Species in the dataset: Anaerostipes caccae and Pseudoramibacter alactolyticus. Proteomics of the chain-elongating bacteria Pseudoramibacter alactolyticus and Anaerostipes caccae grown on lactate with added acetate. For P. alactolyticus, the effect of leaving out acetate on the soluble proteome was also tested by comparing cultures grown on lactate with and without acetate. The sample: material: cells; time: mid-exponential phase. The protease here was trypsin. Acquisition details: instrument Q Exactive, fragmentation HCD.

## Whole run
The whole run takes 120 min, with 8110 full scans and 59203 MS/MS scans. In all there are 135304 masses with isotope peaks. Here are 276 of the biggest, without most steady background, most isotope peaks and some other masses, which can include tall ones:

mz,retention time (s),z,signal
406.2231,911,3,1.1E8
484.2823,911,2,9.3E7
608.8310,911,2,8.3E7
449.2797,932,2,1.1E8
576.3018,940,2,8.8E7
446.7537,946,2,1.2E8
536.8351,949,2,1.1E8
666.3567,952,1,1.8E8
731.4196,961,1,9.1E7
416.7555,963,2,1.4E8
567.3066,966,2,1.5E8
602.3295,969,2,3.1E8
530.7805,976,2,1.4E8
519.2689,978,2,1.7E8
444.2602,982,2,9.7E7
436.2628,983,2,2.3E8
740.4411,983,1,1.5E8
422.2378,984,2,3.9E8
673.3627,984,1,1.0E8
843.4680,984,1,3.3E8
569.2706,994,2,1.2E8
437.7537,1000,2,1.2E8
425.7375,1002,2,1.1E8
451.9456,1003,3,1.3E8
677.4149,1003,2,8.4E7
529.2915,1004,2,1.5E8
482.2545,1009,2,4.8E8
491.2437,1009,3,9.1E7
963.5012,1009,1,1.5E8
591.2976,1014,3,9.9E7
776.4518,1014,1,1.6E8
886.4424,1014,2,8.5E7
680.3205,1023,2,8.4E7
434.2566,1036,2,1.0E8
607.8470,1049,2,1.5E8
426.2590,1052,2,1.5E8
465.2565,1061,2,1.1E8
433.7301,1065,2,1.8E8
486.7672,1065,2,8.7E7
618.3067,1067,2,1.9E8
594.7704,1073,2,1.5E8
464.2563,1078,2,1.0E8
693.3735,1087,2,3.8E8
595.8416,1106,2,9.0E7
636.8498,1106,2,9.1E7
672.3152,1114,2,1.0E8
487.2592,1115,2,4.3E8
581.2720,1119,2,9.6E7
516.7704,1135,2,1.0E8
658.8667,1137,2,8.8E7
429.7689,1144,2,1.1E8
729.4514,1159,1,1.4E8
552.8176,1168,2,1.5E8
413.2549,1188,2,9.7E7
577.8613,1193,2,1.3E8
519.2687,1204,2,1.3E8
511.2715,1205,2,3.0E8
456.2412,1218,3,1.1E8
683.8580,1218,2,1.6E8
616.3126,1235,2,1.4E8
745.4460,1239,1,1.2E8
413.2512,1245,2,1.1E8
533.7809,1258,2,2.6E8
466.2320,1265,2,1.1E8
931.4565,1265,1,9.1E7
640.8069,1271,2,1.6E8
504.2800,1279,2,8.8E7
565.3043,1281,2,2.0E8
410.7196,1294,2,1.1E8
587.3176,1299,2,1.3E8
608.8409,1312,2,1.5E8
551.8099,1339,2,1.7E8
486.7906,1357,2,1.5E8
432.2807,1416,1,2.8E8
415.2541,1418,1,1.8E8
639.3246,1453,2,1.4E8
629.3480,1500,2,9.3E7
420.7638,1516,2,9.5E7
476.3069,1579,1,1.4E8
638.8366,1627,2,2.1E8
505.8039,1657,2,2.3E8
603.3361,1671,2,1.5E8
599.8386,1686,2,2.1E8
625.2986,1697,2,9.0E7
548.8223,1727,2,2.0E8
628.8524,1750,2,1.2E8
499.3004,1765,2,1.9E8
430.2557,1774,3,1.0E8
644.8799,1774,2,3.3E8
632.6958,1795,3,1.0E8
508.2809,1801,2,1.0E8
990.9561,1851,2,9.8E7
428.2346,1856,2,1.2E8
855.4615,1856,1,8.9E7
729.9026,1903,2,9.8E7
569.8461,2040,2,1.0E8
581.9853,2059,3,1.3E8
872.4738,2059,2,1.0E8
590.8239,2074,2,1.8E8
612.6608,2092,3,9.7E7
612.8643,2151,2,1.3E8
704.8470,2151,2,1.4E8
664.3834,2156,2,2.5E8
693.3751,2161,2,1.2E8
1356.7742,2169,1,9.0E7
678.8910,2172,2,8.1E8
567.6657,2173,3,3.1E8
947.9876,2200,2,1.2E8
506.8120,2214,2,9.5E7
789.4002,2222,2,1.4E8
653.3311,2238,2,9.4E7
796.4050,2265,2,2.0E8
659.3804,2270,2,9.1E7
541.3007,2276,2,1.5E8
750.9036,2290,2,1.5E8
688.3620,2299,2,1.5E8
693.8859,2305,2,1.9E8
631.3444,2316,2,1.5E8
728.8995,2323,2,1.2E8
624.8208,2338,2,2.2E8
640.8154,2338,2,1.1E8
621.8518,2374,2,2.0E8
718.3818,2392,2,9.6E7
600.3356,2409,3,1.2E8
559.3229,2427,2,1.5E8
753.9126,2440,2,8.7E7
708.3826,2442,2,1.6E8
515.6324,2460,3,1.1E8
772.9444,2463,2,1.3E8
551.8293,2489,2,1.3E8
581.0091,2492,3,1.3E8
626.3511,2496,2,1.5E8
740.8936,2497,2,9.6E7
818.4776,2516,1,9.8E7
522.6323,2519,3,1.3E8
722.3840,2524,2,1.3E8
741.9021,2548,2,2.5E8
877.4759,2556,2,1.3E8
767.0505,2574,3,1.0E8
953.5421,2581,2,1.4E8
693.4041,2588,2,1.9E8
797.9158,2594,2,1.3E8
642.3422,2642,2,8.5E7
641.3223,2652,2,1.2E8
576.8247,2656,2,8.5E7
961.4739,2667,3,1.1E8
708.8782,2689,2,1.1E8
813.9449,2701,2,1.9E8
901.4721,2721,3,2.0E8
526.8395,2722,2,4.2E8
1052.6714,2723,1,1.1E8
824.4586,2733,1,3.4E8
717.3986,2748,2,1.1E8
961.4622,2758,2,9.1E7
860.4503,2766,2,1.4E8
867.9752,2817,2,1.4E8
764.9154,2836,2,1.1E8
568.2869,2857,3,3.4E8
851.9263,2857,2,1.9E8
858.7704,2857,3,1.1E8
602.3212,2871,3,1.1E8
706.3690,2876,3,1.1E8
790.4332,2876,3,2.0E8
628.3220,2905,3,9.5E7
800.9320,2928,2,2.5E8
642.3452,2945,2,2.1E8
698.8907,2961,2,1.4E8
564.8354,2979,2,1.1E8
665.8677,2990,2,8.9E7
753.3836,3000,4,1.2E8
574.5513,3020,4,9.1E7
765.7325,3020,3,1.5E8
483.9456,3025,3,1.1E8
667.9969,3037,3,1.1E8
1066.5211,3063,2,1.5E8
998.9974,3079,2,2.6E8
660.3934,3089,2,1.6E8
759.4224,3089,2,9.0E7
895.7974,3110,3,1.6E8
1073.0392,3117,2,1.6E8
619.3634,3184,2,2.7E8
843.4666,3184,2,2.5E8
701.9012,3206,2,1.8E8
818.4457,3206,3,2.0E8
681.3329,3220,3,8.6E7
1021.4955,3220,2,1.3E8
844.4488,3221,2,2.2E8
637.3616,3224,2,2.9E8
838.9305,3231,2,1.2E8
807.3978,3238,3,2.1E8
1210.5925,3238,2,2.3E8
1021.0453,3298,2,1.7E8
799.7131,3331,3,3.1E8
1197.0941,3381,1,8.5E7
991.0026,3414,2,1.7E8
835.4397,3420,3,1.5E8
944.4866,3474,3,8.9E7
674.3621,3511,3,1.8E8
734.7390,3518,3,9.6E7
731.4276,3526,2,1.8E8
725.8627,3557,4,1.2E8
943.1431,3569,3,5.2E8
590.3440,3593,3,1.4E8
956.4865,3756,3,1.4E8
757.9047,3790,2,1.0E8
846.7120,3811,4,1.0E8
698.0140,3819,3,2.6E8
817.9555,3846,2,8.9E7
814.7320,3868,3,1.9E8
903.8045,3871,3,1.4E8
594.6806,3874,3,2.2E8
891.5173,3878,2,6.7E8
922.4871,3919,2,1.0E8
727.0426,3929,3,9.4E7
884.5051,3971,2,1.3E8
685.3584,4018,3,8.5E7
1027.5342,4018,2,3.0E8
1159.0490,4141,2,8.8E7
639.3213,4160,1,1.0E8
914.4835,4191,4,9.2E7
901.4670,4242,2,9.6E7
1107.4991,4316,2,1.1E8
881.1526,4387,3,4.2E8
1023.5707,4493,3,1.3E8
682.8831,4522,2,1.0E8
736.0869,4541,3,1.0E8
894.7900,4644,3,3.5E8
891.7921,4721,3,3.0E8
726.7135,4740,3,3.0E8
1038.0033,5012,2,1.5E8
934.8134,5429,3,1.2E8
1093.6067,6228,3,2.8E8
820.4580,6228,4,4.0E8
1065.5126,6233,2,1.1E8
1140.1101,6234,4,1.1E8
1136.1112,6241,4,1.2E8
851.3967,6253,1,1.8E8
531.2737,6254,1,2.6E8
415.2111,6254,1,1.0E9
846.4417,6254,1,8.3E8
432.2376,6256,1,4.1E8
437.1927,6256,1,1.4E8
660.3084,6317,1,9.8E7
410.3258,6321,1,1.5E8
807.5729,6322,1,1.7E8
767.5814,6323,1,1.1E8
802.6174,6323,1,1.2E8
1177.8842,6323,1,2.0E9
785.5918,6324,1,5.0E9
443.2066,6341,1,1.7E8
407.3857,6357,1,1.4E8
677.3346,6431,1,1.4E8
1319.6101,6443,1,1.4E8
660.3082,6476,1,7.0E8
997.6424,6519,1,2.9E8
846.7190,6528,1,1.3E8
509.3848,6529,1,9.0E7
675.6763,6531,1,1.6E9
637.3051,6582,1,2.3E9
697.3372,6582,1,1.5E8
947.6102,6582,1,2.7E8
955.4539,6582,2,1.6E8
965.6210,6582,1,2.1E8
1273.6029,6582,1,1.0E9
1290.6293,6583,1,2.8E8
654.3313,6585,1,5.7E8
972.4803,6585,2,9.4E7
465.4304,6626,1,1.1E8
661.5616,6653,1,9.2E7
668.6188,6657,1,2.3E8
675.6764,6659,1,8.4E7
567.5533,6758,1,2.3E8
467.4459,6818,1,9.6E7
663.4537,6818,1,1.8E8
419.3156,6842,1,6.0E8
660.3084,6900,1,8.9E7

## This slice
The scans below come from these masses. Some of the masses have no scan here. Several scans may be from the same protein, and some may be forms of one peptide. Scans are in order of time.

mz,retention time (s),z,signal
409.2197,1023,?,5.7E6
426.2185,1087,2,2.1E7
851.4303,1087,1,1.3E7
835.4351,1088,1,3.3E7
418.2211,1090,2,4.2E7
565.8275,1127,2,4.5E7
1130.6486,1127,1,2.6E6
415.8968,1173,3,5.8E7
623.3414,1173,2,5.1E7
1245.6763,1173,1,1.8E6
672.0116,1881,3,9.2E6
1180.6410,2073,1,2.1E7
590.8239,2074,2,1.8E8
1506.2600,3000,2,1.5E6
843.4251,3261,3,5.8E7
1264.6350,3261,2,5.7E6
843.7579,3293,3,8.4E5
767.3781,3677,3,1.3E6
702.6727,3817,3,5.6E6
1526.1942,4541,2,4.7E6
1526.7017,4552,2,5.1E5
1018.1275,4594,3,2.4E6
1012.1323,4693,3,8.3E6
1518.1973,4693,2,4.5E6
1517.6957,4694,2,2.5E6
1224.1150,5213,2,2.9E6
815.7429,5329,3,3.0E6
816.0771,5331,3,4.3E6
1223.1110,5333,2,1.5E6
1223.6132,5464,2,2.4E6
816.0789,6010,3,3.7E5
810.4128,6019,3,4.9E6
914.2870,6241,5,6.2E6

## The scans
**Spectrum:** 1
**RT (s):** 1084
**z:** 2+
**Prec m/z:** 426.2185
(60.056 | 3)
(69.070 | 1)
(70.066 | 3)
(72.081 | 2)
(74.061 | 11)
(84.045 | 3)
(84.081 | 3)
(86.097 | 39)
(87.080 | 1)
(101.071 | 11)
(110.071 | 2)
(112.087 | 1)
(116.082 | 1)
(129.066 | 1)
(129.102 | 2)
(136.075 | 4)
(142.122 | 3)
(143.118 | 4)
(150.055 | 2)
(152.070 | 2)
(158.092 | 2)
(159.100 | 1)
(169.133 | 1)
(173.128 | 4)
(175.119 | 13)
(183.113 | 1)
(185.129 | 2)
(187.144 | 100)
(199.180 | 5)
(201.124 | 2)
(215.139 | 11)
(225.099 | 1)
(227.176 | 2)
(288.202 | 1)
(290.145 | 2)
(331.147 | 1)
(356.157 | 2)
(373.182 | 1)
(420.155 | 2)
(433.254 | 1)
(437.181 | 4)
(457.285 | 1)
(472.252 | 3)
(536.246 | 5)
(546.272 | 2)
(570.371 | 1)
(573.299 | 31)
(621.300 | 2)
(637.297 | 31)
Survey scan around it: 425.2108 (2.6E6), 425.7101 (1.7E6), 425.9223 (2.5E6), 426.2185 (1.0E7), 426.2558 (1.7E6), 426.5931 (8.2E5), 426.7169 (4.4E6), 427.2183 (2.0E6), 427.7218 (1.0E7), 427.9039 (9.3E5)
Candidate: TITVM(+15.99)DR
Match confidence: 98%
Protein: Pyruvate:ferredoxin oxidoreductase (nifJ, E6MEU9)
Annotation:
72.081  immonium V
74.061  a(1)+
86.097  immonium L/I
112.087  immonium R-NH3
158.092  y(1)-NH3+
173.128  int TV-CO
175.119  y(1)+
183.113  int TV-H2O
187.144  a(2)+
201.124  int TV
215.139  b(2)+
290.145  y(2)+
373.182  y(3)-CH4SO+
420.155  y(3)-NH3+
437.181  y(3)+
472.252  y(4)-CH4SO+
536.246  y(4)+
573.299  y(5)-CH4SO+
637.297  y(5)+

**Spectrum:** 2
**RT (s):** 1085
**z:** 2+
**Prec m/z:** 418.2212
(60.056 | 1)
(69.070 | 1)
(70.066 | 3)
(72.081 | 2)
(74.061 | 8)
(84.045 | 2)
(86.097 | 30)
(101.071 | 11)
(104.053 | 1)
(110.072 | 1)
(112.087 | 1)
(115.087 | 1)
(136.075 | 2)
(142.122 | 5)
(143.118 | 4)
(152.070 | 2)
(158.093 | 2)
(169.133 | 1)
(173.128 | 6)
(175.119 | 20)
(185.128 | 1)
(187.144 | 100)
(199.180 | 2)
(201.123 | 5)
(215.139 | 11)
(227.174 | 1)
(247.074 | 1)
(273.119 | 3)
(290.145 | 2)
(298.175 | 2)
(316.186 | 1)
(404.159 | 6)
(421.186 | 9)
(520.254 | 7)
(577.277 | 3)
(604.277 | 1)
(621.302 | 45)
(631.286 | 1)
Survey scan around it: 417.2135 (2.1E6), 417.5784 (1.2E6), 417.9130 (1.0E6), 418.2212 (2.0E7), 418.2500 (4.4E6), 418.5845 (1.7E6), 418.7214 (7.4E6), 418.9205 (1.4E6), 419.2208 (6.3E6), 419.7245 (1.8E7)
Compared with scan 1, this peptide measures about 15.99 Da lighter. Recurring here: that scan's b(2)+, y(1)+ and y(2)+. Shifted by that mass: that scan's y(3)+ to 421.186, y(4)+ to 520.254, y(5)+ to 621.302.
Candidate: TITVMDR
Match confidence: 99%
Protein: Pyruvate:ferredoxin oxidoreductase (nifJ, E6MEU9)
Annotation:
72.081  immonium V
74.061  a(1)+
86.097  immonium L/I
104.053  immonium M
112.087  immonium R-NH3
158.093  y(1)-NH3+
173.128  int TV-CO
175.119  y(1)+
187.144  a(2)+
201.123  int TV
215.139  b(2)+
247.074  int MD
273.119  y(2)-NH3+
290.145  y(2)+
298.175  b(3)-H2O+
316.186  b(3)+
404.159  y(3)-NH3+
421.186  y(3)+
520.254  y(4)+
604.277  y(5)-NH3+
621.302  y(5)+

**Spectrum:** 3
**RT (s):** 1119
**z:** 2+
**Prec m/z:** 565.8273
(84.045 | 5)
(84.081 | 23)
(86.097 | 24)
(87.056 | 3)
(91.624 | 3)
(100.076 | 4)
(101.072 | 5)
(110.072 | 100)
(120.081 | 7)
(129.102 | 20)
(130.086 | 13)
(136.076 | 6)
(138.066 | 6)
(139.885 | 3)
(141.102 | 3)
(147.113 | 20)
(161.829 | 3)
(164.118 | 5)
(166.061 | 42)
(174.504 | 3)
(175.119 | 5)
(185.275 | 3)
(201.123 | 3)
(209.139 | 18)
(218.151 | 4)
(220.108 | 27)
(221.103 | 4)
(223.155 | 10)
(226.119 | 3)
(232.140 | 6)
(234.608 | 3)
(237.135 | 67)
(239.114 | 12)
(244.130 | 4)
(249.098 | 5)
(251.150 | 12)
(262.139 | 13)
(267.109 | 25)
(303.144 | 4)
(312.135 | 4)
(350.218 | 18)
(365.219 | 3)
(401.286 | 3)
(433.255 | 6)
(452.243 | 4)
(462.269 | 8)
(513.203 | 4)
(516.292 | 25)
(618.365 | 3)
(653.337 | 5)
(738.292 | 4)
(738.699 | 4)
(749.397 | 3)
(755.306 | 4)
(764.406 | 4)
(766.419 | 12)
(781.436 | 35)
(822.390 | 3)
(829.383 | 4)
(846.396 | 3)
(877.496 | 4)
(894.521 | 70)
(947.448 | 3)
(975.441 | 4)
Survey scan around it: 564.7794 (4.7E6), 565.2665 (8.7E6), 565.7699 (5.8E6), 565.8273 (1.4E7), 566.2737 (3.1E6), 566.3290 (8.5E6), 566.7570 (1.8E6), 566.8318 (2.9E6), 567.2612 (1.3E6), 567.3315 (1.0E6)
Candidate: VHLYRPFAK
Match confidence: 99%
Protein: Pyruvate:ferredoxin oxidoreductase (nifJ, E6MEU9)
Annotation:
84.081  immonium K-NH3
86.097  immonium L/I
110.072  immonium H
120.081  immonium F
129.102  y(1)-H2O+
130.086  y(1)-NH3+
136.076  immonium Y
147.113  y(1)+
201.123  y(2)-NH3+
209.139  a(2)+
218.151  y(2)+
223.155  int HL-CO
237.135  b(2)+
251.150  int HL
350.218  b(3)+
365.219  y(3)+
433.255  int LYR
462.269  y(4)+
516.292  y(8)++
618.365  y(5)+
764.406  y(6)-NH3+
781.436  y(6)+
877.496  y(7)-NH3+
894.521  y(7)+

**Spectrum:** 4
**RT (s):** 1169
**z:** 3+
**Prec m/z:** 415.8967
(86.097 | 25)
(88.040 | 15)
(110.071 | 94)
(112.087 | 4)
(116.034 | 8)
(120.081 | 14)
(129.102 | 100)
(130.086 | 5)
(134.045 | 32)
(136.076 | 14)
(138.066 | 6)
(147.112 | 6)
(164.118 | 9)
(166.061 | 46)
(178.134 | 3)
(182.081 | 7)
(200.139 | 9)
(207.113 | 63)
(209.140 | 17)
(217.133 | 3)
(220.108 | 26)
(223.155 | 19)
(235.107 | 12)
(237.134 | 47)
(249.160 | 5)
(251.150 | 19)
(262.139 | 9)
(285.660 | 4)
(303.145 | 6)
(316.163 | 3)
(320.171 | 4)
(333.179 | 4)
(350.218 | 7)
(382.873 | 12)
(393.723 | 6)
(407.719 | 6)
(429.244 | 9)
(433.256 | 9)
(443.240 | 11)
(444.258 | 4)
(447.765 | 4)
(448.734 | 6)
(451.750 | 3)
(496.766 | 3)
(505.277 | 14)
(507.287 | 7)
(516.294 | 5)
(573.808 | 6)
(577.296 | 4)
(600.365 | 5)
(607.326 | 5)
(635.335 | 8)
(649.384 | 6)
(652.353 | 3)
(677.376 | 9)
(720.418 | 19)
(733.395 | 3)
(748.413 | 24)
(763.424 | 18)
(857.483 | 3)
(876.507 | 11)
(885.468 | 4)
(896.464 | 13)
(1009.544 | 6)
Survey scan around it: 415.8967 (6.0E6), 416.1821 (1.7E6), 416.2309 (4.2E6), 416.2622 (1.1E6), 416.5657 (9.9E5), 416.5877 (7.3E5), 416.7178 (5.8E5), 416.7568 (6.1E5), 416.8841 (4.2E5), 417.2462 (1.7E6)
Against scan 3, the neutral mass is about 115.03 Da heavier. The peaks in common include scan 3's b(2)+ and b(3)+. Moved by the same mass: scan 3's y(1)+ to 262.139 (y(2)+ here), y(2)+ to 333.179 (y(3)+ here), y(4)+ to 577.296 (y(5)+ here), y(5)+ to 733.395 (y(6)+ here), y(6)+ to 896.464 (y(7)+ here).
Candidate: VHLYRPFAKD
Match confidence: 99%
Protein: Pyruvate:ferredoxin oxidoreductase (nifJ, E6MEU9)
Annotation:
86.097  immonium L/I
88.040  immonium D
110.071  immonium H
112.087  immonium R-NH3
116.034  y(1)-H2O+
120.081  immonium F
134.045  y(1)+
136.076  immonium Y
209.140  a(2)+
237.134  b(2)+
262.139  y(2)+
316.163  int PFA
333.179  y(3)+
350.218  b(3)+
382.873  y(9)+++
433.256  int LYR
444.258  int PFAK
448.734  y(7)++
496.766  y(8)-NH3++
505.277  y(8)++
573.808  y(9)++
577.296  y(5)+
652.353  b(5)-NH3+
733.395  y(6)+
896.464  y(7)+
1009.544  y(8)+

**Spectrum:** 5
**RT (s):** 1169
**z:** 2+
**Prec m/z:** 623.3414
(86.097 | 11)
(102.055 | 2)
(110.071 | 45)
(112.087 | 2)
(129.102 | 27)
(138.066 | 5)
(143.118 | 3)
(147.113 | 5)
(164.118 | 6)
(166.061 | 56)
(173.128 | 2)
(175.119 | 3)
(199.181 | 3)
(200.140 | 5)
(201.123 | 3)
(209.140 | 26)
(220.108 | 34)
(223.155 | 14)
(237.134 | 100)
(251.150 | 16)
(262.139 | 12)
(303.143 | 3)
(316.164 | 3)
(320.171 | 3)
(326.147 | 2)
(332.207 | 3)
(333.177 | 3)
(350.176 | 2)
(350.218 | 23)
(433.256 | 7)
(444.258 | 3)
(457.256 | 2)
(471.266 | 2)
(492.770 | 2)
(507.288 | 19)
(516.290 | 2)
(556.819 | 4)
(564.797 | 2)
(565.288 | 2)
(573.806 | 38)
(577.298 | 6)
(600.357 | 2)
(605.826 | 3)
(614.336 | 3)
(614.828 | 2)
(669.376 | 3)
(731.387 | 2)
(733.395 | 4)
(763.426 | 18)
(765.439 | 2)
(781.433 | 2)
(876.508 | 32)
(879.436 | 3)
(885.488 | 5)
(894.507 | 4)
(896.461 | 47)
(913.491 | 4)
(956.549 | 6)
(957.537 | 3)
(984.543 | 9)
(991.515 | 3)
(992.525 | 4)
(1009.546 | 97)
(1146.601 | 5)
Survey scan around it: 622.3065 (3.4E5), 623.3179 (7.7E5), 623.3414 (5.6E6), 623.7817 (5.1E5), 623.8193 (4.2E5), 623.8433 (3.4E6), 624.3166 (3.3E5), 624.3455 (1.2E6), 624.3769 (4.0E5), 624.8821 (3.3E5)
Same neutral mass as scan 4, at another charge and at about the same time. Shared peaks include that scan's b(3)+, y(2)+, y(3)+, y(5)+, y(6)+, y(7)+, y(8)+ and y(9)++.
Candidate: VHLYRPFAKD
Match confidence: 99%
Protein: Pyruvate:ferredoxin oxidoreductase (nifJ, E6MEU9)
Annotation:
86.097  immonium L/I
110.071  immonium H
112.087  immonium R-NH3
200.140  int AK
209.140  a(2)+
223.155  int HL-CO
237.134  b(2)+
251.150  int HL
262.139  y(2)+
316.164  int PFA
320.171  int YR
332.207  b(3)-H2O+
333.177  y(3)+
350.218  b(3)+
433.256  int LYR
444.258  int PFAK
457.256  b(7)++
492.770  b(8)++
556.819  b(9)++
564.797  y(9)-H2O++
565.288  y(9)-NH3++
573.806  y(9)++
577.298  y(5)+
614.336  prec-H2O++
614.828  prec-NH3++
669.376  b(5)+
733.395  y(6)+
879.436  y(7)-NH3+
896.461  y(7)+
956.549  a(8)+
984.543  b(8)+
992.525  y(8)-NH3+
1009.546  y(8)+
1146.601  y(9)+

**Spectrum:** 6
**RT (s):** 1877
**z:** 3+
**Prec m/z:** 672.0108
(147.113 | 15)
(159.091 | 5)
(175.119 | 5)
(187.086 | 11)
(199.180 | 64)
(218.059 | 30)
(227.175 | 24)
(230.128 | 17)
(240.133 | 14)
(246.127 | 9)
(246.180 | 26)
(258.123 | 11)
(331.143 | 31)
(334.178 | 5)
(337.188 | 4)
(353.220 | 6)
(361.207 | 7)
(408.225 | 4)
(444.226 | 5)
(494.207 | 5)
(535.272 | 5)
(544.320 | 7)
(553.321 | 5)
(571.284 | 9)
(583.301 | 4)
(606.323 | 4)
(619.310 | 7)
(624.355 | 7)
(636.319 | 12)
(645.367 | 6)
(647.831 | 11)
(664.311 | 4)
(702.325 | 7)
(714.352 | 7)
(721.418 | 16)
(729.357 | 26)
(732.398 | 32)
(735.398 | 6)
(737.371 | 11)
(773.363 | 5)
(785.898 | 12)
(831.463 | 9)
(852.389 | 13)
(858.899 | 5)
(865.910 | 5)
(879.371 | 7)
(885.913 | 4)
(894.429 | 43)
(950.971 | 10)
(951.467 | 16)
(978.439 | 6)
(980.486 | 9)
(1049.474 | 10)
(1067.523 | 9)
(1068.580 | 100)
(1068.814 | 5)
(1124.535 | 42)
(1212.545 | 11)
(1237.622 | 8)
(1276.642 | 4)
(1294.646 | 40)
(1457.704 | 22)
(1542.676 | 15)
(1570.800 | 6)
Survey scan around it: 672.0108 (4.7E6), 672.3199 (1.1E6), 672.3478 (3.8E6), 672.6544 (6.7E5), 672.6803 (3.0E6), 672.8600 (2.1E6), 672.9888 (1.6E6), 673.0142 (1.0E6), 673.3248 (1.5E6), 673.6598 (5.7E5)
Candidate: ILGC(+57.02)IYGLGSKDTTSSDVK
Match confidence: 99%
Protein: Pyruvate:ferredoxin oxidoreductase (nifJ, E6MEU9)
Annotation:
147.113  y(1)+
199.180  a(2)+
218.059  int GC(+57.02)
227.175  b(2)+
246.180  y(2)+
331.143  int LGC(+57.02)
334.178  int IYG
361.207  y(3)+
444.226  b(4)+
494.207  int GC(+57.02)IY
535.272  y(5)+
619.310  y(12)++
636.319  y(6)+
647.831  y(13)++
729.357  y(14)++
737.371  y(7)+
785.898  y(15)++
852.389  y(8)+
865.910  y(16)++
885.913  y(17)-NH3++
894.429  y(17)++
950.971  y(18)++
951.467  y(18)++ M+1
980.486  y(9)+
1067.523  y(10)+
1124.535  y(11)+
1237.622  y(12)+
1276.642  y(13)-H2O+
1294.646  y(13)+
1457.704  y(14)+
1570.800  y(15)+

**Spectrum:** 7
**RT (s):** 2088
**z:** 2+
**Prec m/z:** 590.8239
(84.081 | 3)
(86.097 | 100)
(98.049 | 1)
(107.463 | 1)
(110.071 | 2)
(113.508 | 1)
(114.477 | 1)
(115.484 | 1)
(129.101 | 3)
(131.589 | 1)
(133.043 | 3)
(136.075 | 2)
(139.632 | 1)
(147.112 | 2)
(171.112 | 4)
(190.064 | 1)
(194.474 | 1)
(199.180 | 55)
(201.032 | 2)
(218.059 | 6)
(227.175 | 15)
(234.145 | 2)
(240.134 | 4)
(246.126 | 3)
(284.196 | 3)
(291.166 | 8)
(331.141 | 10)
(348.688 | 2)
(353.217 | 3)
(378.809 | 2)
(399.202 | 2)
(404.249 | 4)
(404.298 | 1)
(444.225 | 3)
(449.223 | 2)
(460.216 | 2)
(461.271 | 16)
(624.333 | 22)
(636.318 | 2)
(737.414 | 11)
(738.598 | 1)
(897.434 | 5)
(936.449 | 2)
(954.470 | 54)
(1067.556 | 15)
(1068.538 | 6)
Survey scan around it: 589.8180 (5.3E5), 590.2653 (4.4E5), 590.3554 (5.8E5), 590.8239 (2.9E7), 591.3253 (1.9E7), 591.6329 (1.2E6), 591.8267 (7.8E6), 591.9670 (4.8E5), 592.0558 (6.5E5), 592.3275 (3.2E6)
Compared with scan 6, the neutral mass is about 833.38 Da lighter. The peaks in common include scan 6's b(2)+, b(4)+ and y(1)+. Moved by the same mass: that scan's y(10)+ to 234.145 (y(2)+ here), y(11)+ to 291.166 (y(3)+ here), y(12)+ to 404.249 (y(4)+ here), y(13)+ to 461.271 (y(5)+ here), y(14)+ to 624.333 (y(6)+ here).
Candidate: ILGC(+57.02)IYGLGSK
Match confidence: 99%
Protein: Pyruvate:ferredoxin oxidoreductase (nifJ, E6MEU9)
Annotation:
84.081  immonium K-NH3
86.097  immonium L/I
129.101  y(1)-H2O+
133.043  immonium C(cam)
136.075  immonium Y
147.112  y(1)+
171.112  int LG
190.064  int GC(+57.02)-CO
199.180  a(2)+
218.059  int GC(+57.02)
227.175  b(2)+
234.145  y(2)+
284.196  b(3)+
291.166  y(3)+
331.141  int LGC(+57.02)
404.249  y(4)+
444.225  b(4)+
449.223  y(8)++
461.271  y(5)+
624.333  y(6)+
737.414  y(7)+
936.449  y(9)-H2O+
954.470  y(9)+
1067.556  y(10)+

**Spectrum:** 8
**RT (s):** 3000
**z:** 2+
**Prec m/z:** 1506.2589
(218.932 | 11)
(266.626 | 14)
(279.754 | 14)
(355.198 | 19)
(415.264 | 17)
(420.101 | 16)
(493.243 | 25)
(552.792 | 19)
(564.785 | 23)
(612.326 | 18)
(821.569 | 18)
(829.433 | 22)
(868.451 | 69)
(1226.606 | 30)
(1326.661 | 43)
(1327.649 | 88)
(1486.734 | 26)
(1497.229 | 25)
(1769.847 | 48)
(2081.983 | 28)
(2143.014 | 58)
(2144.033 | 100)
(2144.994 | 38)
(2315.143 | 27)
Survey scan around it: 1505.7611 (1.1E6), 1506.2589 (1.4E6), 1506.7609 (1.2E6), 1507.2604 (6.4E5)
Candidate: TKEPGALGNPLYEDVVTSFYAEKEQPK at M+1
Match confidence: 60%
Protein: Pyruvate:ferredoxin oxidoreductase (nifJ, E6MEU9), if the peptide is right
Annotation:
355.198  y(3)-NH3+
612.326  y(5)-NH3+
829.433  y(7)+
868.451  b(9)+
1226.606  y(10)+
1326.661  y(24)++
1327.649  y(11)+
1497.229  prec-NH3++
1769.847  y(15)+

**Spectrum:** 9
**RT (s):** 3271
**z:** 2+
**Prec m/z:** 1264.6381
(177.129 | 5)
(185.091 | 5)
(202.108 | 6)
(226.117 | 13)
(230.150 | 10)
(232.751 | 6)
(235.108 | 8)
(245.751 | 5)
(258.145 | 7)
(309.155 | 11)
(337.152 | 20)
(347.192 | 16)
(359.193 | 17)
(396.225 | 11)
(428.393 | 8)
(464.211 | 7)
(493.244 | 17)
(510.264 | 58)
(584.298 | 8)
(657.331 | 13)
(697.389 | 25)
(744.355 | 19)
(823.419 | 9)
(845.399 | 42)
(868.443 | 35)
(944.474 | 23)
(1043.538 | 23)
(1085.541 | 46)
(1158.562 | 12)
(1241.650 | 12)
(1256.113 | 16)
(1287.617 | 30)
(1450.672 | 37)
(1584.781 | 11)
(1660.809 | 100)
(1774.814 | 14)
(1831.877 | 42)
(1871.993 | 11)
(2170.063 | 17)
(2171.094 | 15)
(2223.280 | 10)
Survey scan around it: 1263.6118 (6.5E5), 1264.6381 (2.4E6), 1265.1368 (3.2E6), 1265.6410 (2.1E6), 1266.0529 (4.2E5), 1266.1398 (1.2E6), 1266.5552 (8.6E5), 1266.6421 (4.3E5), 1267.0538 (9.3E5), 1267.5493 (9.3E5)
Candidate: TKEPGALGNPLYEDVVTSFYAEK
Match confidence: 99%
Protein: Pyruvate:ferredoxin oxidoreductase (nifJ, E6MEU9)
Annotation:
226.117  int PGA
230.150  b(2)+
235.108  int SF
258.145  y(2)-H2O+
347.192  y(3)+
359.193  b(3)+
396.225  int PGALG
510.264  y(4)+
584.298  b(6)+
657.331  y(5)+
697.389  b(7)+
744.355  y(6)+
845.399  y(7)+
868.443  b(9)+
944.474  y(8)+
1043.538  y(9)+
1085.541  y(20)++
1158.562  y(10)+
1241.650  b(12)+
1256.113  prec-NH3++
1287.617  y(11)+
1450.672  y(12)+
1584.781  b(15)+
1660.809  y(14)+
1831.877  y(16)+
2170.063  y(20)+

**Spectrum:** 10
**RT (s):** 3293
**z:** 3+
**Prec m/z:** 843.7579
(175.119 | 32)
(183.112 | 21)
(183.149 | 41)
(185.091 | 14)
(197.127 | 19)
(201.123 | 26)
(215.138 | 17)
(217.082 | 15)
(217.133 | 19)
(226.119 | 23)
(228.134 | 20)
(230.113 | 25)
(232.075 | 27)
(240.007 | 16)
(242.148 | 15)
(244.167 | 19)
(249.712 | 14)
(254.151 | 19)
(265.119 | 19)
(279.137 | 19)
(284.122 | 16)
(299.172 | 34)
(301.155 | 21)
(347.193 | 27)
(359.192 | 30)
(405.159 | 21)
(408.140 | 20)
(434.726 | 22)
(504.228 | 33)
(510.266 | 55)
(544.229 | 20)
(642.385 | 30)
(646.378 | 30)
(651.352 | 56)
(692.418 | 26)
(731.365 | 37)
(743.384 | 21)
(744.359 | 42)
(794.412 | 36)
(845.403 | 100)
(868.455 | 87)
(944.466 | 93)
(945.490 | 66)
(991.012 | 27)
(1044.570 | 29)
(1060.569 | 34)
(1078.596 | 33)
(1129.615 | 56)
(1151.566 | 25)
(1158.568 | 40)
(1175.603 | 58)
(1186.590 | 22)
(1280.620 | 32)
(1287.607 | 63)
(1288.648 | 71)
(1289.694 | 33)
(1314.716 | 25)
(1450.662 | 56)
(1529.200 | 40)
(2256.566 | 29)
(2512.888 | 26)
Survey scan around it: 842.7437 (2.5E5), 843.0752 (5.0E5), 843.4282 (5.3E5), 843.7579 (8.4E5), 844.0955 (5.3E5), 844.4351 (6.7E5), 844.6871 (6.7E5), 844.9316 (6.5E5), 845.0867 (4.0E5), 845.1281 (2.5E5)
Candidate: TKEPGALGNPLYEDVVTSFYAEK at M+1
Match confidence: 90%
Protein: Pyruvate:ferredoxin oxidoreductase (nifJ, E6MEU9)
Annotation:
226.119  int PGA
242.148  int GAL
284.122  int EPG
299.172  int GALG
347.193  y(3)+
359.192  b(3)+
408.140  int YED
434.726  b(9)++
510.266  y(4)+
744.359  y(6)+
845.403  y(7)+
868.455  b(9)+
944.466  y(8)+
1060.569  b(11)-H2O+
1078.596  b(11)+
1158.568  y(10)+
1287.607  y(11)+
1450.662  y(12)+

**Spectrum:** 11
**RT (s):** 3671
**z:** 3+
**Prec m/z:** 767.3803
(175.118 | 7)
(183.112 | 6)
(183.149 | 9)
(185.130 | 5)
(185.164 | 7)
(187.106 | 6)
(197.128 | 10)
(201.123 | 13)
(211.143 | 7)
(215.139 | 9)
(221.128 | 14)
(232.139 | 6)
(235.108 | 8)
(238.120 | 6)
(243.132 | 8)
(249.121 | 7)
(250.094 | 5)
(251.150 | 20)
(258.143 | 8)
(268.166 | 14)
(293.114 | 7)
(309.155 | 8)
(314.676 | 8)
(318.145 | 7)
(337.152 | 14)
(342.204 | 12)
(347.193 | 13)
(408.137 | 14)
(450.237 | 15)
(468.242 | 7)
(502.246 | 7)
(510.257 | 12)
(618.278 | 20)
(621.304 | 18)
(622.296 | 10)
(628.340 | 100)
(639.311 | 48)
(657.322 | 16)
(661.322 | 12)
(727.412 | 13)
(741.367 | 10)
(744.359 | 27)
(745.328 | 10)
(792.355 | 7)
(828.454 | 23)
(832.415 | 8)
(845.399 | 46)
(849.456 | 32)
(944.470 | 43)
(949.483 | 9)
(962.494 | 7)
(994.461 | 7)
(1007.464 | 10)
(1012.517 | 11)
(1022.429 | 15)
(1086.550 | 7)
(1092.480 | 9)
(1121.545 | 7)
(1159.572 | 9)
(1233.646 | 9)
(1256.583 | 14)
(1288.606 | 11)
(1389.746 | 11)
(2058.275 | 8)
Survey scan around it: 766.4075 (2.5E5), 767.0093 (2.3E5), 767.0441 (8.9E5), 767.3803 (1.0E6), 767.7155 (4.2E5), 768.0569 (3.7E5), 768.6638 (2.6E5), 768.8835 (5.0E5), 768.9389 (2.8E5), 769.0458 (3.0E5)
Candidate: EPGALGNPLYEDVVTSFYAEK at M+1
Match confidence: 99%
Protein: Pyruvate:ferredoxin oxidoreductase (nifJ, E6MEU9)
Annotation:
258.143  y(2)-H2O+
337.152  b(4)-H2O+
347.193  y(3)+
450.237  b(5)-H2O+
468.242  b(5)+
510.257  y(4)+
618.278  int PLYED
621.304  b(7)-H2O+
639.311  b(7)+
657.322  y(5)+
744.359  y(6)+
832.415  b(9)-NH3+
845.399  y(7)+
849.456  b(9)+
944.470  y(8)+
1012.517  b(10)+
1256.583  b(12)+

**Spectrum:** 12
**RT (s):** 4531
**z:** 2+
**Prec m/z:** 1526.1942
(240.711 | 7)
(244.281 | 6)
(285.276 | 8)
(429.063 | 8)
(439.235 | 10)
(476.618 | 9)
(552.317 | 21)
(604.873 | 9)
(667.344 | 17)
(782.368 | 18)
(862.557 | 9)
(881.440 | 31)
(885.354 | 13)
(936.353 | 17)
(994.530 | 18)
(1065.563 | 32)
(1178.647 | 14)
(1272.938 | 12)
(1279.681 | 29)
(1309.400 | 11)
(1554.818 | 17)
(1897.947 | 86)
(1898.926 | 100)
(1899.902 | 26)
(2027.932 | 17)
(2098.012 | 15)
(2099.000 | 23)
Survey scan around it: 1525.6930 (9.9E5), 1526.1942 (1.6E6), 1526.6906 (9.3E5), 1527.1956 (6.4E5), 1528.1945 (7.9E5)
Candidate: AVYDNM(+15.99)NEAEPMDQFTLAIVDDLTYR at M+1
Match confidence: 85%
Protein: Pyruvate:ferredoxin oxidoreductase (nifJ, E6MEU9)
Annotation:
439.235  y(3)+
552.317  y(4)+
667.344  y(5)+
782.368  y(6)+
881.440  y(7)+
936.353  b(8)-NH3+
994.530  y(8)+
1065.563  y(9)+
1178.647  y(10)+
1279.681  y(11)+
1554.818  y(13)+
1897.947  y(16)+
2098.012  y(18)+
2099.000  y(18)+ M+1

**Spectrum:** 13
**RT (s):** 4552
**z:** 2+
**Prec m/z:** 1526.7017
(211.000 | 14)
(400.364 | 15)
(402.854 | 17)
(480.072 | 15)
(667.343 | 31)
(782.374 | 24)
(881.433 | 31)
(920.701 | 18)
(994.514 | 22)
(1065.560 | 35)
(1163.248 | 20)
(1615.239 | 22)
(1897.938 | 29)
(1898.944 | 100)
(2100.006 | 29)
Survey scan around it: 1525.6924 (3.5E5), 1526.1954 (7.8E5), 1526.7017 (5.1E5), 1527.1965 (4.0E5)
Candidate: AVYDNM(+15.99)NEAEPMDQFTLAIVDDLTYR at M+2
Match confidence: 55%
Protein: Pyruvate:ferredoxin oxidoreductase (nifJ, E6MEU9), if the peptide is right
Annotation:
667.343  y(5)+
782.374  y(6)+
881.433  y(7)+
994.514  y(8)+
1065.560  y(9)+
1897.938  y(16)+
1898.944  y(16)+ M+1

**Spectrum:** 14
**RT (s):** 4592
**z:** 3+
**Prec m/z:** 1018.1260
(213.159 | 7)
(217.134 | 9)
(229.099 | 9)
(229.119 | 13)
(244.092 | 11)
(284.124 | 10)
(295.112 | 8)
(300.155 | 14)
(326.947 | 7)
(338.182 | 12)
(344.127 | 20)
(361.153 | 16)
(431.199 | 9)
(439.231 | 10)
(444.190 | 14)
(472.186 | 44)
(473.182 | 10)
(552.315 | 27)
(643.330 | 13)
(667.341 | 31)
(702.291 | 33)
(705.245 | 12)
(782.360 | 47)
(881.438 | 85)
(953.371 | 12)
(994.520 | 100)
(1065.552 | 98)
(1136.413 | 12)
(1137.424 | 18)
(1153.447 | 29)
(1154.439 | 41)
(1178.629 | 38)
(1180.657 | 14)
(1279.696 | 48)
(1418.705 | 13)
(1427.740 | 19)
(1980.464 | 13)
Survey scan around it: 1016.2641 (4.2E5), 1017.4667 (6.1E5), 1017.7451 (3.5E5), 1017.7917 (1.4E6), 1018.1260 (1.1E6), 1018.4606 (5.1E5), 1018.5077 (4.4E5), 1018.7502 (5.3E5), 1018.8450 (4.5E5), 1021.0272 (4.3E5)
Candidate: AVYDNM(+15.99)NEAEPMDQ(+0.98)FTLAIVDDLTYR at M+1
Match confidence: 35%
Alternative assignments: AVYDNM(+15.99)NEAEPMDQFTLAIVDDLTYR at M+2 [20%]; AVYDNM(+15.99)N(+0.98)EAEPMDQFTLAIVDDLTYR at M+1 [20%]; AVYDN(+0.98)M(+15.99)NEAEPMDQFTLAIVDDLTYR at M+1 [15%]
The 1 Da shift has two readings: isotope or deamidation.
Protein: Pyruvate:ferredoxin oxidoreductase (nifJ, E6MEU9)
Annotation (best match):
213.159  int IV
229.099  int PM
229.119  int DL
244.092  int NE
338.182  y(2)+
344.127  int PMD
439.231  y(3)+
552.315  y(4)+
667.341  y(5)+
782.360  y(6)+
881.438  y(7)+
953.371  b(8)+
994.520  y(8)+
1065.552  y(9)+
1136.413  b(10)-NH3+
1137.424  b(10)-NH3+ M+1
1153.447  b(10)+
1178.629  y(10)+
1279.696  y(11)+

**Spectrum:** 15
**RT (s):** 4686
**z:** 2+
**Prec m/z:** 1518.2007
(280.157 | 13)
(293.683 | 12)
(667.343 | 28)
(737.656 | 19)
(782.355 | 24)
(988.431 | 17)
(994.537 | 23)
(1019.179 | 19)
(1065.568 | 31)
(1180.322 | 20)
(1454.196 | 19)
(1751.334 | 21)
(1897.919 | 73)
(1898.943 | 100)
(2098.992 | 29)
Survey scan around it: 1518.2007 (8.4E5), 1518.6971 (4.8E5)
Candidate: AVYDNMNEAEPMDQFTLAIVDDLTYR at M+1
Match confidence: 55%
Protein: Pyruvate:ferredoxin oxidoreductase (nifJ, E6MEU9), if the peptide is right
Annotation:
667.343  y(5)+
782.355  y(6)+
994.537  y(8)+
1065.568  y(9)+
1897.919  y(16)+

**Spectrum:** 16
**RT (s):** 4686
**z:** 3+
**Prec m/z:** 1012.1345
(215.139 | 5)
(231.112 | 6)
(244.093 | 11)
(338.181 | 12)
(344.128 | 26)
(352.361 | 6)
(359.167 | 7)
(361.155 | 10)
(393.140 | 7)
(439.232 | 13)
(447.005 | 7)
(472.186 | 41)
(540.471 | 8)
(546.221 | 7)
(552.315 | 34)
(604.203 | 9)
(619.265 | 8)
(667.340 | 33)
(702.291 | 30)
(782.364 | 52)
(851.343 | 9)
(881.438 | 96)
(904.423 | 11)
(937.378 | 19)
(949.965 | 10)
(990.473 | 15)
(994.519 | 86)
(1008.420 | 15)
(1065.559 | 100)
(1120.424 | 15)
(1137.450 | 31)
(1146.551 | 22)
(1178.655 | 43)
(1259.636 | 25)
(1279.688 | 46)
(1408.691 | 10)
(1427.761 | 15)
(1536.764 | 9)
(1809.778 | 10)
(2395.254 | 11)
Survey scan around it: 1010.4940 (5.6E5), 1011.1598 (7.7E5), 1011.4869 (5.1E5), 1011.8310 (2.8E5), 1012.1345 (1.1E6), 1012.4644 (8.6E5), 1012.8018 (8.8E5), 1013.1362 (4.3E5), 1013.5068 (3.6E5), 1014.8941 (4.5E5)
Candidate: AVYDNMNEAEPMDQFTLAIVDDLTYR
Match confidence: 99%
Protein: Pyruvate:ferredoxin oxidoreductase (nifJ, E6MEU9)
Annotation:
215.139  int TL
244.093  int NE
338.181  y(2)+
344.128  int PMD
393.140  int YDN
439.232  y(3)+
472.186  int PMDQ
546.221  b(5)-NH3+
552.315  y(4)+
667.340  y(5)+
782.364  y(6)+
881.438  y(7)+
937.378  b(8)+
994.519  y(8)+
1008.420  b(9)+
1065.559  y(9)+
1120.424  b(10)-NH3+
1137.450  b(10)+
1178.655  y(10)+
1279.688  y(11)+

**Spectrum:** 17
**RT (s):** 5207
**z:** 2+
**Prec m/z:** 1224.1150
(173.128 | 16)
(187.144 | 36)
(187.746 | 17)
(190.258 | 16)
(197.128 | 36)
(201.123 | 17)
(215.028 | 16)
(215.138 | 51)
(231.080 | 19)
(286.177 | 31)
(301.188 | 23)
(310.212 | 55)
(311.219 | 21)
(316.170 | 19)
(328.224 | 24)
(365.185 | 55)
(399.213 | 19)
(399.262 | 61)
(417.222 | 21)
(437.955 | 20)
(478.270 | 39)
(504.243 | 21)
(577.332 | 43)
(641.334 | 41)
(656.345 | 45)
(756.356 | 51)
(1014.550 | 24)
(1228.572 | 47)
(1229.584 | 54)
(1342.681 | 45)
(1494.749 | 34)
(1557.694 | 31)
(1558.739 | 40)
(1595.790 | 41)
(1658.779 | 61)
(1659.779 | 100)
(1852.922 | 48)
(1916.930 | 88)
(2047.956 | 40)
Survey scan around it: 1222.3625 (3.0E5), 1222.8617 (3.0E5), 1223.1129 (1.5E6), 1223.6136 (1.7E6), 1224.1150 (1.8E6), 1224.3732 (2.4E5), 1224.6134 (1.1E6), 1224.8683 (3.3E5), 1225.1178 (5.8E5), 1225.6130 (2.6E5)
Candidate: ITIAMGSITDTIEETIDYLM(+15.99)AK at M+2
Match confidence: 90%
Protein: Pyruvate:ferredoxin oxidoreductase (nifJ, E6MEU9)
Annotation:
187.144  a(2)+
197.128  b(2)-H2O+
201.123  y(2)-NH3+
215.138  b(2)+
286.177  int TIA
301.188  y(3)-CH4SO+
310.212  b(3)-H2O+
316.170  int IAM
328.224  b(3)+
365.185  y(3)+
399.262  b(4)+
478.270  y(4)+
577.332  y(5)-CH4SO+
641.334  y(5)+
656.345  b(7)-H2O+
756.356  y(6)+
1228.572  y(10)+
1229.584  y(10)+ M+1
1558.739  b(15)-H2O+
1658.779  y(14)+
1659.779  y(14)+ M+1

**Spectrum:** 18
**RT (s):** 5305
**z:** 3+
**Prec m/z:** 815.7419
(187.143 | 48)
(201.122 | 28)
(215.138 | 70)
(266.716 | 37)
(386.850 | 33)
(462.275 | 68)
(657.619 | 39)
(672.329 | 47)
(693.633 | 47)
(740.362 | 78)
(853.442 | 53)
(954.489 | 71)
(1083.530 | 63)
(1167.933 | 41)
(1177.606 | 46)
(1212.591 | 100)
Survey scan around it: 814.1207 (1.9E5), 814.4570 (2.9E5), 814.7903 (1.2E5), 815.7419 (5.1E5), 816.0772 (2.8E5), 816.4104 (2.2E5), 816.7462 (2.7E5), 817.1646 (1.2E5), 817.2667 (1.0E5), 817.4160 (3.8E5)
Candidate: ITIAM(+15.99)GSITDTIEETIDYLMAK
Match confidence: 90%
Protein: Pyruvate:ferredoxin oxidoreductase (nifJ, E6MEU9)
Annotation:
187.143  a(2)+
201.122  y(2)-NH3+
215.138  b(2)+
462.275  y(4)+
672.329  b(7)-H2O+
740.362  y(6)+
853.442  y(7)+
954.489  y(8)+
1083.530  y(9)+
1212.591  y(10)+

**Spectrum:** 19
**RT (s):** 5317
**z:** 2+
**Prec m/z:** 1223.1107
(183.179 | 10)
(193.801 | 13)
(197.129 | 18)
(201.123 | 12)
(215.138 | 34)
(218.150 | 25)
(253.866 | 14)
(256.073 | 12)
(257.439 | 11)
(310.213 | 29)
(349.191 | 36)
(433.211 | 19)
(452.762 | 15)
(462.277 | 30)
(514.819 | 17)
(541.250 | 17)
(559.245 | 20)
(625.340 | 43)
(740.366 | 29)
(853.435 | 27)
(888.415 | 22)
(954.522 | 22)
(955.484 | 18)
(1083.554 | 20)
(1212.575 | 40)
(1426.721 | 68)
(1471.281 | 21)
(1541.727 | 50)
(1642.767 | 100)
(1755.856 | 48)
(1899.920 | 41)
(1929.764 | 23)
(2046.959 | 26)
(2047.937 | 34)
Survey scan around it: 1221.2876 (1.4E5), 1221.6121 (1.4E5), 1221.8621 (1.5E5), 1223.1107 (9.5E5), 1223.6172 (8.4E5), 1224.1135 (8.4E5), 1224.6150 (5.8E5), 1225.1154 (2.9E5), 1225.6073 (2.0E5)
The same neutral mass as scan 18, at another charge and at about the same time. Shared peaks include scan 18's b(2)+, y(4)+, y(6)+, y(7)+, y(9)+ and y(10)+.
Candidate: ITIAM(+15.99)GSITDTIEETIDYLMAK
Match confidence: 99%
Protein: Pyruvate:ferredoxin oxidoreductase (nifJ, E6MEU9)
Annotation:
197.129  b(2)-H2O+
201.123  y(2)-NH3+
215.138  b(2)+
218.150  y(2)+
310.213  b(3)-H2O+
349.191  y(3)+
433.211  int TIAM(+15.99)
462.277  y(4)+
625.340  y(5)+
740.366  y(6)+
853.435  y(7)+
1083.554  y(9)+
1212.575  y(10)+
1426.721  y(12)+
1541.727  y(13)+
1642.767  y(14)+
1755.856  y(15)+
1899.920  y(17)+
2046.959  y(18)+

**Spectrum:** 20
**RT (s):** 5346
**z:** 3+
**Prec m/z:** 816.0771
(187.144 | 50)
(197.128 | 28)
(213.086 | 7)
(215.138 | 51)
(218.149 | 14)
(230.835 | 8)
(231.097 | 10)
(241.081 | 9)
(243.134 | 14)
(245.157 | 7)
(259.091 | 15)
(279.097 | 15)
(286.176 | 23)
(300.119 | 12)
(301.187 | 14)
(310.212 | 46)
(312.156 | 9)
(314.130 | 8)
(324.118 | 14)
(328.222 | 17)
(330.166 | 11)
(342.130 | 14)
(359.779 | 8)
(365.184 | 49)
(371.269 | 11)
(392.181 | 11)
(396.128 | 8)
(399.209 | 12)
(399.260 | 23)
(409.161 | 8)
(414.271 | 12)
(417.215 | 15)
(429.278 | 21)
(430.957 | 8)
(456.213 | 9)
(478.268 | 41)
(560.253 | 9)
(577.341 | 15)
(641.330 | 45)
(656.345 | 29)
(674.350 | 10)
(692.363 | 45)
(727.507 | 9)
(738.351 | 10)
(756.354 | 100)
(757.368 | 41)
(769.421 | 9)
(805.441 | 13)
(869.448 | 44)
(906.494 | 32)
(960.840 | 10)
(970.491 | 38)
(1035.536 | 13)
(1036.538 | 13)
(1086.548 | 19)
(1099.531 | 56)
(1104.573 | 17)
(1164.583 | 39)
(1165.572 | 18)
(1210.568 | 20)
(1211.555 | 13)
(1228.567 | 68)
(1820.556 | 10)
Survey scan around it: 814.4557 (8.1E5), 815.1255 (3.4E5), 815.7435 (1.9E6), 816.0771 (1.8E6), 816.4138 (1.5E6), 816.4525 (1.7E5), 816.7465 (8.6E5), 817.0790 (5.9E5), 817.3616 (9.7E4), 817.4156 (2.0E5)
Candidate: ITIAMGSITDTIEETIDYLM(+15.99)AK at M+1
Match confidence: 99%
Protein: Pyruvate:ferredoxin oxidoreductase (nifJ, E6MEU9)
Annotation:
187.144  a(2)+
197.128  b(2)-H2O+
213.086  int ET-H2O
215.138  b(2)+
218.149  y(2)+
231.097  int ET
241.081  int EE-H2O
243.134  int IE
259.091  int EE
279.097  int DY
286.176  int TIA
301.187  y(3)-CH4SO+
310.212  b(3)-H2O+
312.156  int ITD-H2O
328.222  b(3)+
330.166  int ITD
365.184  y(3)+
392.181  int IDY
399.260  b(4)+
414.271  y(4)-CH4SO+
417.215  int TIAM
478.268  y(4)+
641.330  y(5)+
656.345  b(7)-H2O+
674.350  b(7)+
692.363  y(6)-CH4SO+
738.351  y(6)-H2O+
756.354  y(6)+
769.421  b(8)-H2O+
805.441  y(7)-CH4SO+
869.448  y(7)+
906.494  y(8)-CH4SO+
970.491  y(8)+
1035.536  y(9)-CH4SO+
1036.538  y(9)-CH4SO+ M+1
1086.548  b(11)-H2O+
1099.531  y(9)+
1210.568  y(10)-H2O+
1211.555  y(10)-NH3+
1228.567  y(10)+

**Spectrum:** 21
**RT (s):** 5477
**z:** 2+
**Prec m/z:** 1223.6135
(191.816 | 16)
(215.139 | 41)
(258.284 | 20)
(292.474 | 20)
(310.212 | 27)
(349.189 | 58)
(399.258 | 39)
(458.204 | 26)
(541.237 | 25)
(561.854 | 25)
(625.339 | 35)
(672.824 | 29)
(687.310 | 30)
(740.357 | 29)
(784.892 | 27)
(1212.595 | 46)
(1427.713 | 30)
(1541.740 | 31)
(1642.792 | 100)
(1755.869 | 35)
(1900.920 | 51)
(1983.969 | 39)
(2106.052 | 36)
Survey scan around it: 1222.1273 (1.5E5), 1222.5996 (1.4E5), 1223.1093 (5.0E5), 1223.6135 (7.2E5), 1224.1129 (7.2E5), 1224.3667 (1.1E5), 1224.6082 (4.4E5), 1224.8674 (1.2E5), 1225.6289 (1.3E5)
Candidate: ITIAM(+15.99)GSITDTIEETIDYLMAK at M+1
Match confidence: 90%
Protein: Pyruvate:ferredoxin oxidoreductase (nifJ, E6MEU9)
Annotation:
215.139  b(2)+
310.212  b(3)-H2O+
349.189  y(3)+
399.258  b(4)+
625.339  y(5)+
740.357  y(6)+
1212.595  y(10)+
1541.740  y(13)+
1642.792  y(14)+
1755.869  y(15)+
1983.969  b(18)+

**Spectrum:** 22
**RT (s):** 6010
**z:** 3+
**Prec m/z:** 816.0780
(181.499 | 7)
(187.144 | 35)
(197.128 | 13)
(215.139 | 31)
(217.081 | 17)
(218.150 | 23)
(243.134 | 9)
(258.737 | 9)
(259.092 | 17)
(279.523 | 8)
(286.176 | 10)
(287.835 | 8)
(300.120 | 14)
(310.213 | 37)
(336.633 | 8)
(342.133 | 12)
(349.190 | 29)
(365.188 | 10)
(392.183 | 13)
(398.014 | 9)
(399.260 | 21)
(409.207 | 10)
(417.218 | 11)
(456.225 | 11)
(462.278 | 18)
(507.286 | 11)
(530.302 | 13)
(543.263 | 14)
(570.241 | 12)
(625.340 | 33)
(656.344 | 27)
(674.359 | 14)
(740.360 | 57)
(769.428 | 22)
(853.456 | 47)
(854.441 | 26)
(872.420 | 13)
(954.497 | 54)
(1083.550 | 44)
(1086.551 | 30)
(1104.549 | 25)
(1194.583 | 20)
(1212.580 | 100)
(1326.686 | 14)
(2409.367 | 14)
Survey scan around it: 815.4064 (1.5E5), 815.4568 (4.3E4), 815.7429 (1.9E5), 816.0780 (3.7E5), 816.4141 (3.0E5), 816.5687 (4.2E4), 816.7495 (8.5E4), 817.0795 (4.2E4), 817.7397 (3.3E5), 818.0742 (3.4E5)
Candidate: ITIAM(+15.99)GSITDTIEETIDYLMAK at M+1
Match confidence: 99%
Protein: Pyruvate:ferredoxin oxidoreductase (nifJ, E6MEU9)
Annotation:
187.144  a(2)+
197.128  b(2)-H2O+
215.139  b(2)+
217.081  int TD
218.150  y(2)+
243.134  int IE
259.092  int EE
286.176  int TIA
310.213  b(3)-H2O+
349.190  y(3)+
392.183  int IDY
399.260  b(4)+
462.278  y(4)+
625.340  y(5)+
740.360  y(6)+
853.456  y(7)+
954.497  y(8)+
1083.550  y(9)+
1194.583  y(10)-H2O+
1212.580  y(10)+

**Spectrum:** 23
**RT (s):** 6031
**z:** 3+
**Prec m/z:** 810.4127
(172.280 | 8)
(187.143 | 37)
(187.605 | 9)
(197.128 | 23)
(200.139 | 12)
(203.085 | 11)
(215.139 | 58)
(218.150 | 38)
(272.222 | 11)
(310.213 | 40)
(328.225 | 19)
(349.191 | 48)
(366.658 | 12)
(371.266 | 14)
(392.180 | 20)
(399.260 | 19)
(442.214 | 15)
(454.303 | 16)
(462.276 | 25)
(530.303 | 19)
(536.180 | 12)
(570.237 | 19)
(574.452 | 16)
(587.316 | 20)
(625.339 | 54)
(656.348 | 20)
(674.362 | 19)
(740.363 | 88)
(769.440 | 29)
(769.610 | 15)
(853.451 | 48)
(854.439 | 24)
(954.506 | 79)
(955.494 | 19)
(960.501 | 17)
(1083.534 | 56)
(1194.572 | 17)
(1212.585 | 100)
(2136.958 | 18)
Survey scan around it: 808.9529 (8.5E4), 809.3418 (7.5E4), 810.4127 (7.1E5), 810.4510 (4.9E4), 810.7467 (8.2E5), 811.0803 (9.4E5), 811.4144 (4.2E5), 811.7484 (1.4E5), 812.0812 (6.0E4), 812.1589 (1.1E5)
Relative to scan 18, the neutral mass is about 15.99 Da lighter. The peaks in common include scan 18's b(2)+, y(4)+, y(6)+, y(7)+, y(8)+, y(9)+ and y(10)+.
Candidate: ITIAMGSITDTIEETIDYLMAK
Match confidence: 99%
Protein: Pyruvate:ferredoxin oxidoreductase (nifJ, E6MEU9)
Annotation:
187.143  a(2)+
197.128  b(2)-H2O+
200.139  y(2)-H2O+
203.085  int AM
215.139  b(2)+
218.150  y(2)+
310.213  b(3)-H2O+
328.225  b(3)+
349.191  y(3)+
371.266  a(4)+
392.180  int IDY
399.260  b(4)+
462.276  y(4)+
530.303  b(5)+
587.316  b(6)+
625.339  y(5)+
656.348  b(7)-H2O+
674.362  b(7)+
740.363  y(6)+
769.440  b(8)-H2O+
853.451  y(7)+
954.506  y(8)+
1083.534  y(9)+
1194.572  y(10)-H2O+
1212.585  y(10)+

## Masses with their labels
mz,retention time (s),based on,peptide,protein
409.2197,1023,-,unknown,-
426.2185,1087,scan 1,TITVM(+15.99)DR,nifJ
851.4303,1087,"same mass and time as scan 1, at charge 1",TITVM(+15.99)DR,nifJ
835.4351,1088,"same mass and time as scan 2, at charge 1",TITVMDR,nifJ
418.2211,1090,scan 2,TITVMDR,nifJ
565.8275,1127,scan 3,VHLYRPFAK,nifJ
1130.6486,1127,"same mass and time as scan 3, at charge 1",VHLYRPFAK,nifJ
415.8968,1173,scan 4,VHLYRPFAKD,nifJ
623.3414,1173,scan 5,VHLYRPFAKD,nifJ
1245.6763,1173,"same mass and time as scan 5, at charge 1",VHLYRPFAKD,nifJ
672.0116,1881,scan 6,ILGC(+57.02)IYGLGSKDTTSSDVK,nifJ
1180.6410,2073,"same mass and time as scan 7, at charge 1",ILGC(+57.02)IYGLGSK,nifJ
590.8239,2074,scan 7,ILGC(+57.02)IYGLGSK,nifJ
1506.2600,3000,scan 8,TKEPGALGNPLYEDVVTSFYAEKEQPK at M+1 (uncertain),"nifJ, if the peptide is right"
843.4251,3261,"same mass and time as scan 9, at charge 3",TKEPGALGNPLYEDVVTSFYAEK,nifJ
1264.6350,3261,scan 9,TKEPGALGNPLYEDVVTSFYAEK,nifJ
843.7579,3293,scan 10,TKEPGALGNPLYEDVVTSFYAEK at M+1,nifJ
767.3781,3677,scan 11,EPGALGNPLYEDVVTSFYAEK at M+1,nifJ
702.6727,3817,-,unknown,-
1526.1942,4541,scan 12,AVYDNM(+15.99)NEAEPMDQFTLAIVDDLTYR at M+1,nifJ
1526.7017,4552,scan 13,AVYDNM(+15.99)NEAEPMDQFTLAIVDDLTYR at M+2 (uncertain),"nifJ, if the peptide is right"
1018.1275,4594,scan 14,AVYDNM(+15.99)NEAEPMDQ(+0.98)FTLAIVDDLTYR at M+1 (uncertain),nifJ
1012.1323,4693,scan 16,AVYDNMNEAEPMDQFTLAIVDDLTYR,nifJ
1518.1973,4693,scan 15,AVYDNMNEAEPMDQFTLAIVDDLTYR at M+1 (uncertain),"nifJ, if the peptide is right"
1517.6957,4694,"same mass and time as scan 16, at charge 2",AVYDNMNEAEPMDQFTLAIVDDLTYR,nifJ
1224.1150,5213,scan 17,ITIAMGSITDTIEETIDYLM(+15.99)AK at M+2,nifJ
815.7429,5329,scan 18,ITIAM(+15.99)GSITDTIEETIDYLMAK,nifJ
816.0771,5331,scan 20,ITIAMGSITDTIEETIDYLM(+15.99)AK at M+1,nifJ
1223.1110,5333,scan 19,ITIAM(+15.99)GSITDTIEETIDYLMAK,nifJ
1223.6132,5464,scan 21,ITIAM(+15.99)GSITDTIEETIDYLMAK at M+1,nifJ
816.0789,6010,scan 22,ITIAM(+15.99)GSITDTIEETIDYLMAK at M+1,nifJ
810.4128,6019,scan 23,ITIAMGSITDTIEETIDYLMAK,nifJ
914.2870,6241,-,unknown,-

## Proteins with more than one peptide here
- Scans 1, 2, 3, 4, 5, 6, 7, 9, 10, 11, 12, 14, 16, 17, 18, 19, 20, 21, 22 and 23: 9 peptides of Pyruvate:ferredoxin oxidoreductase (nifJ, E6MEU9). These scans cover residues 277-298, 307-316, 328-357 and 362-406 of its 1175 residues. Scans 8, 13 and 15 may belong here too.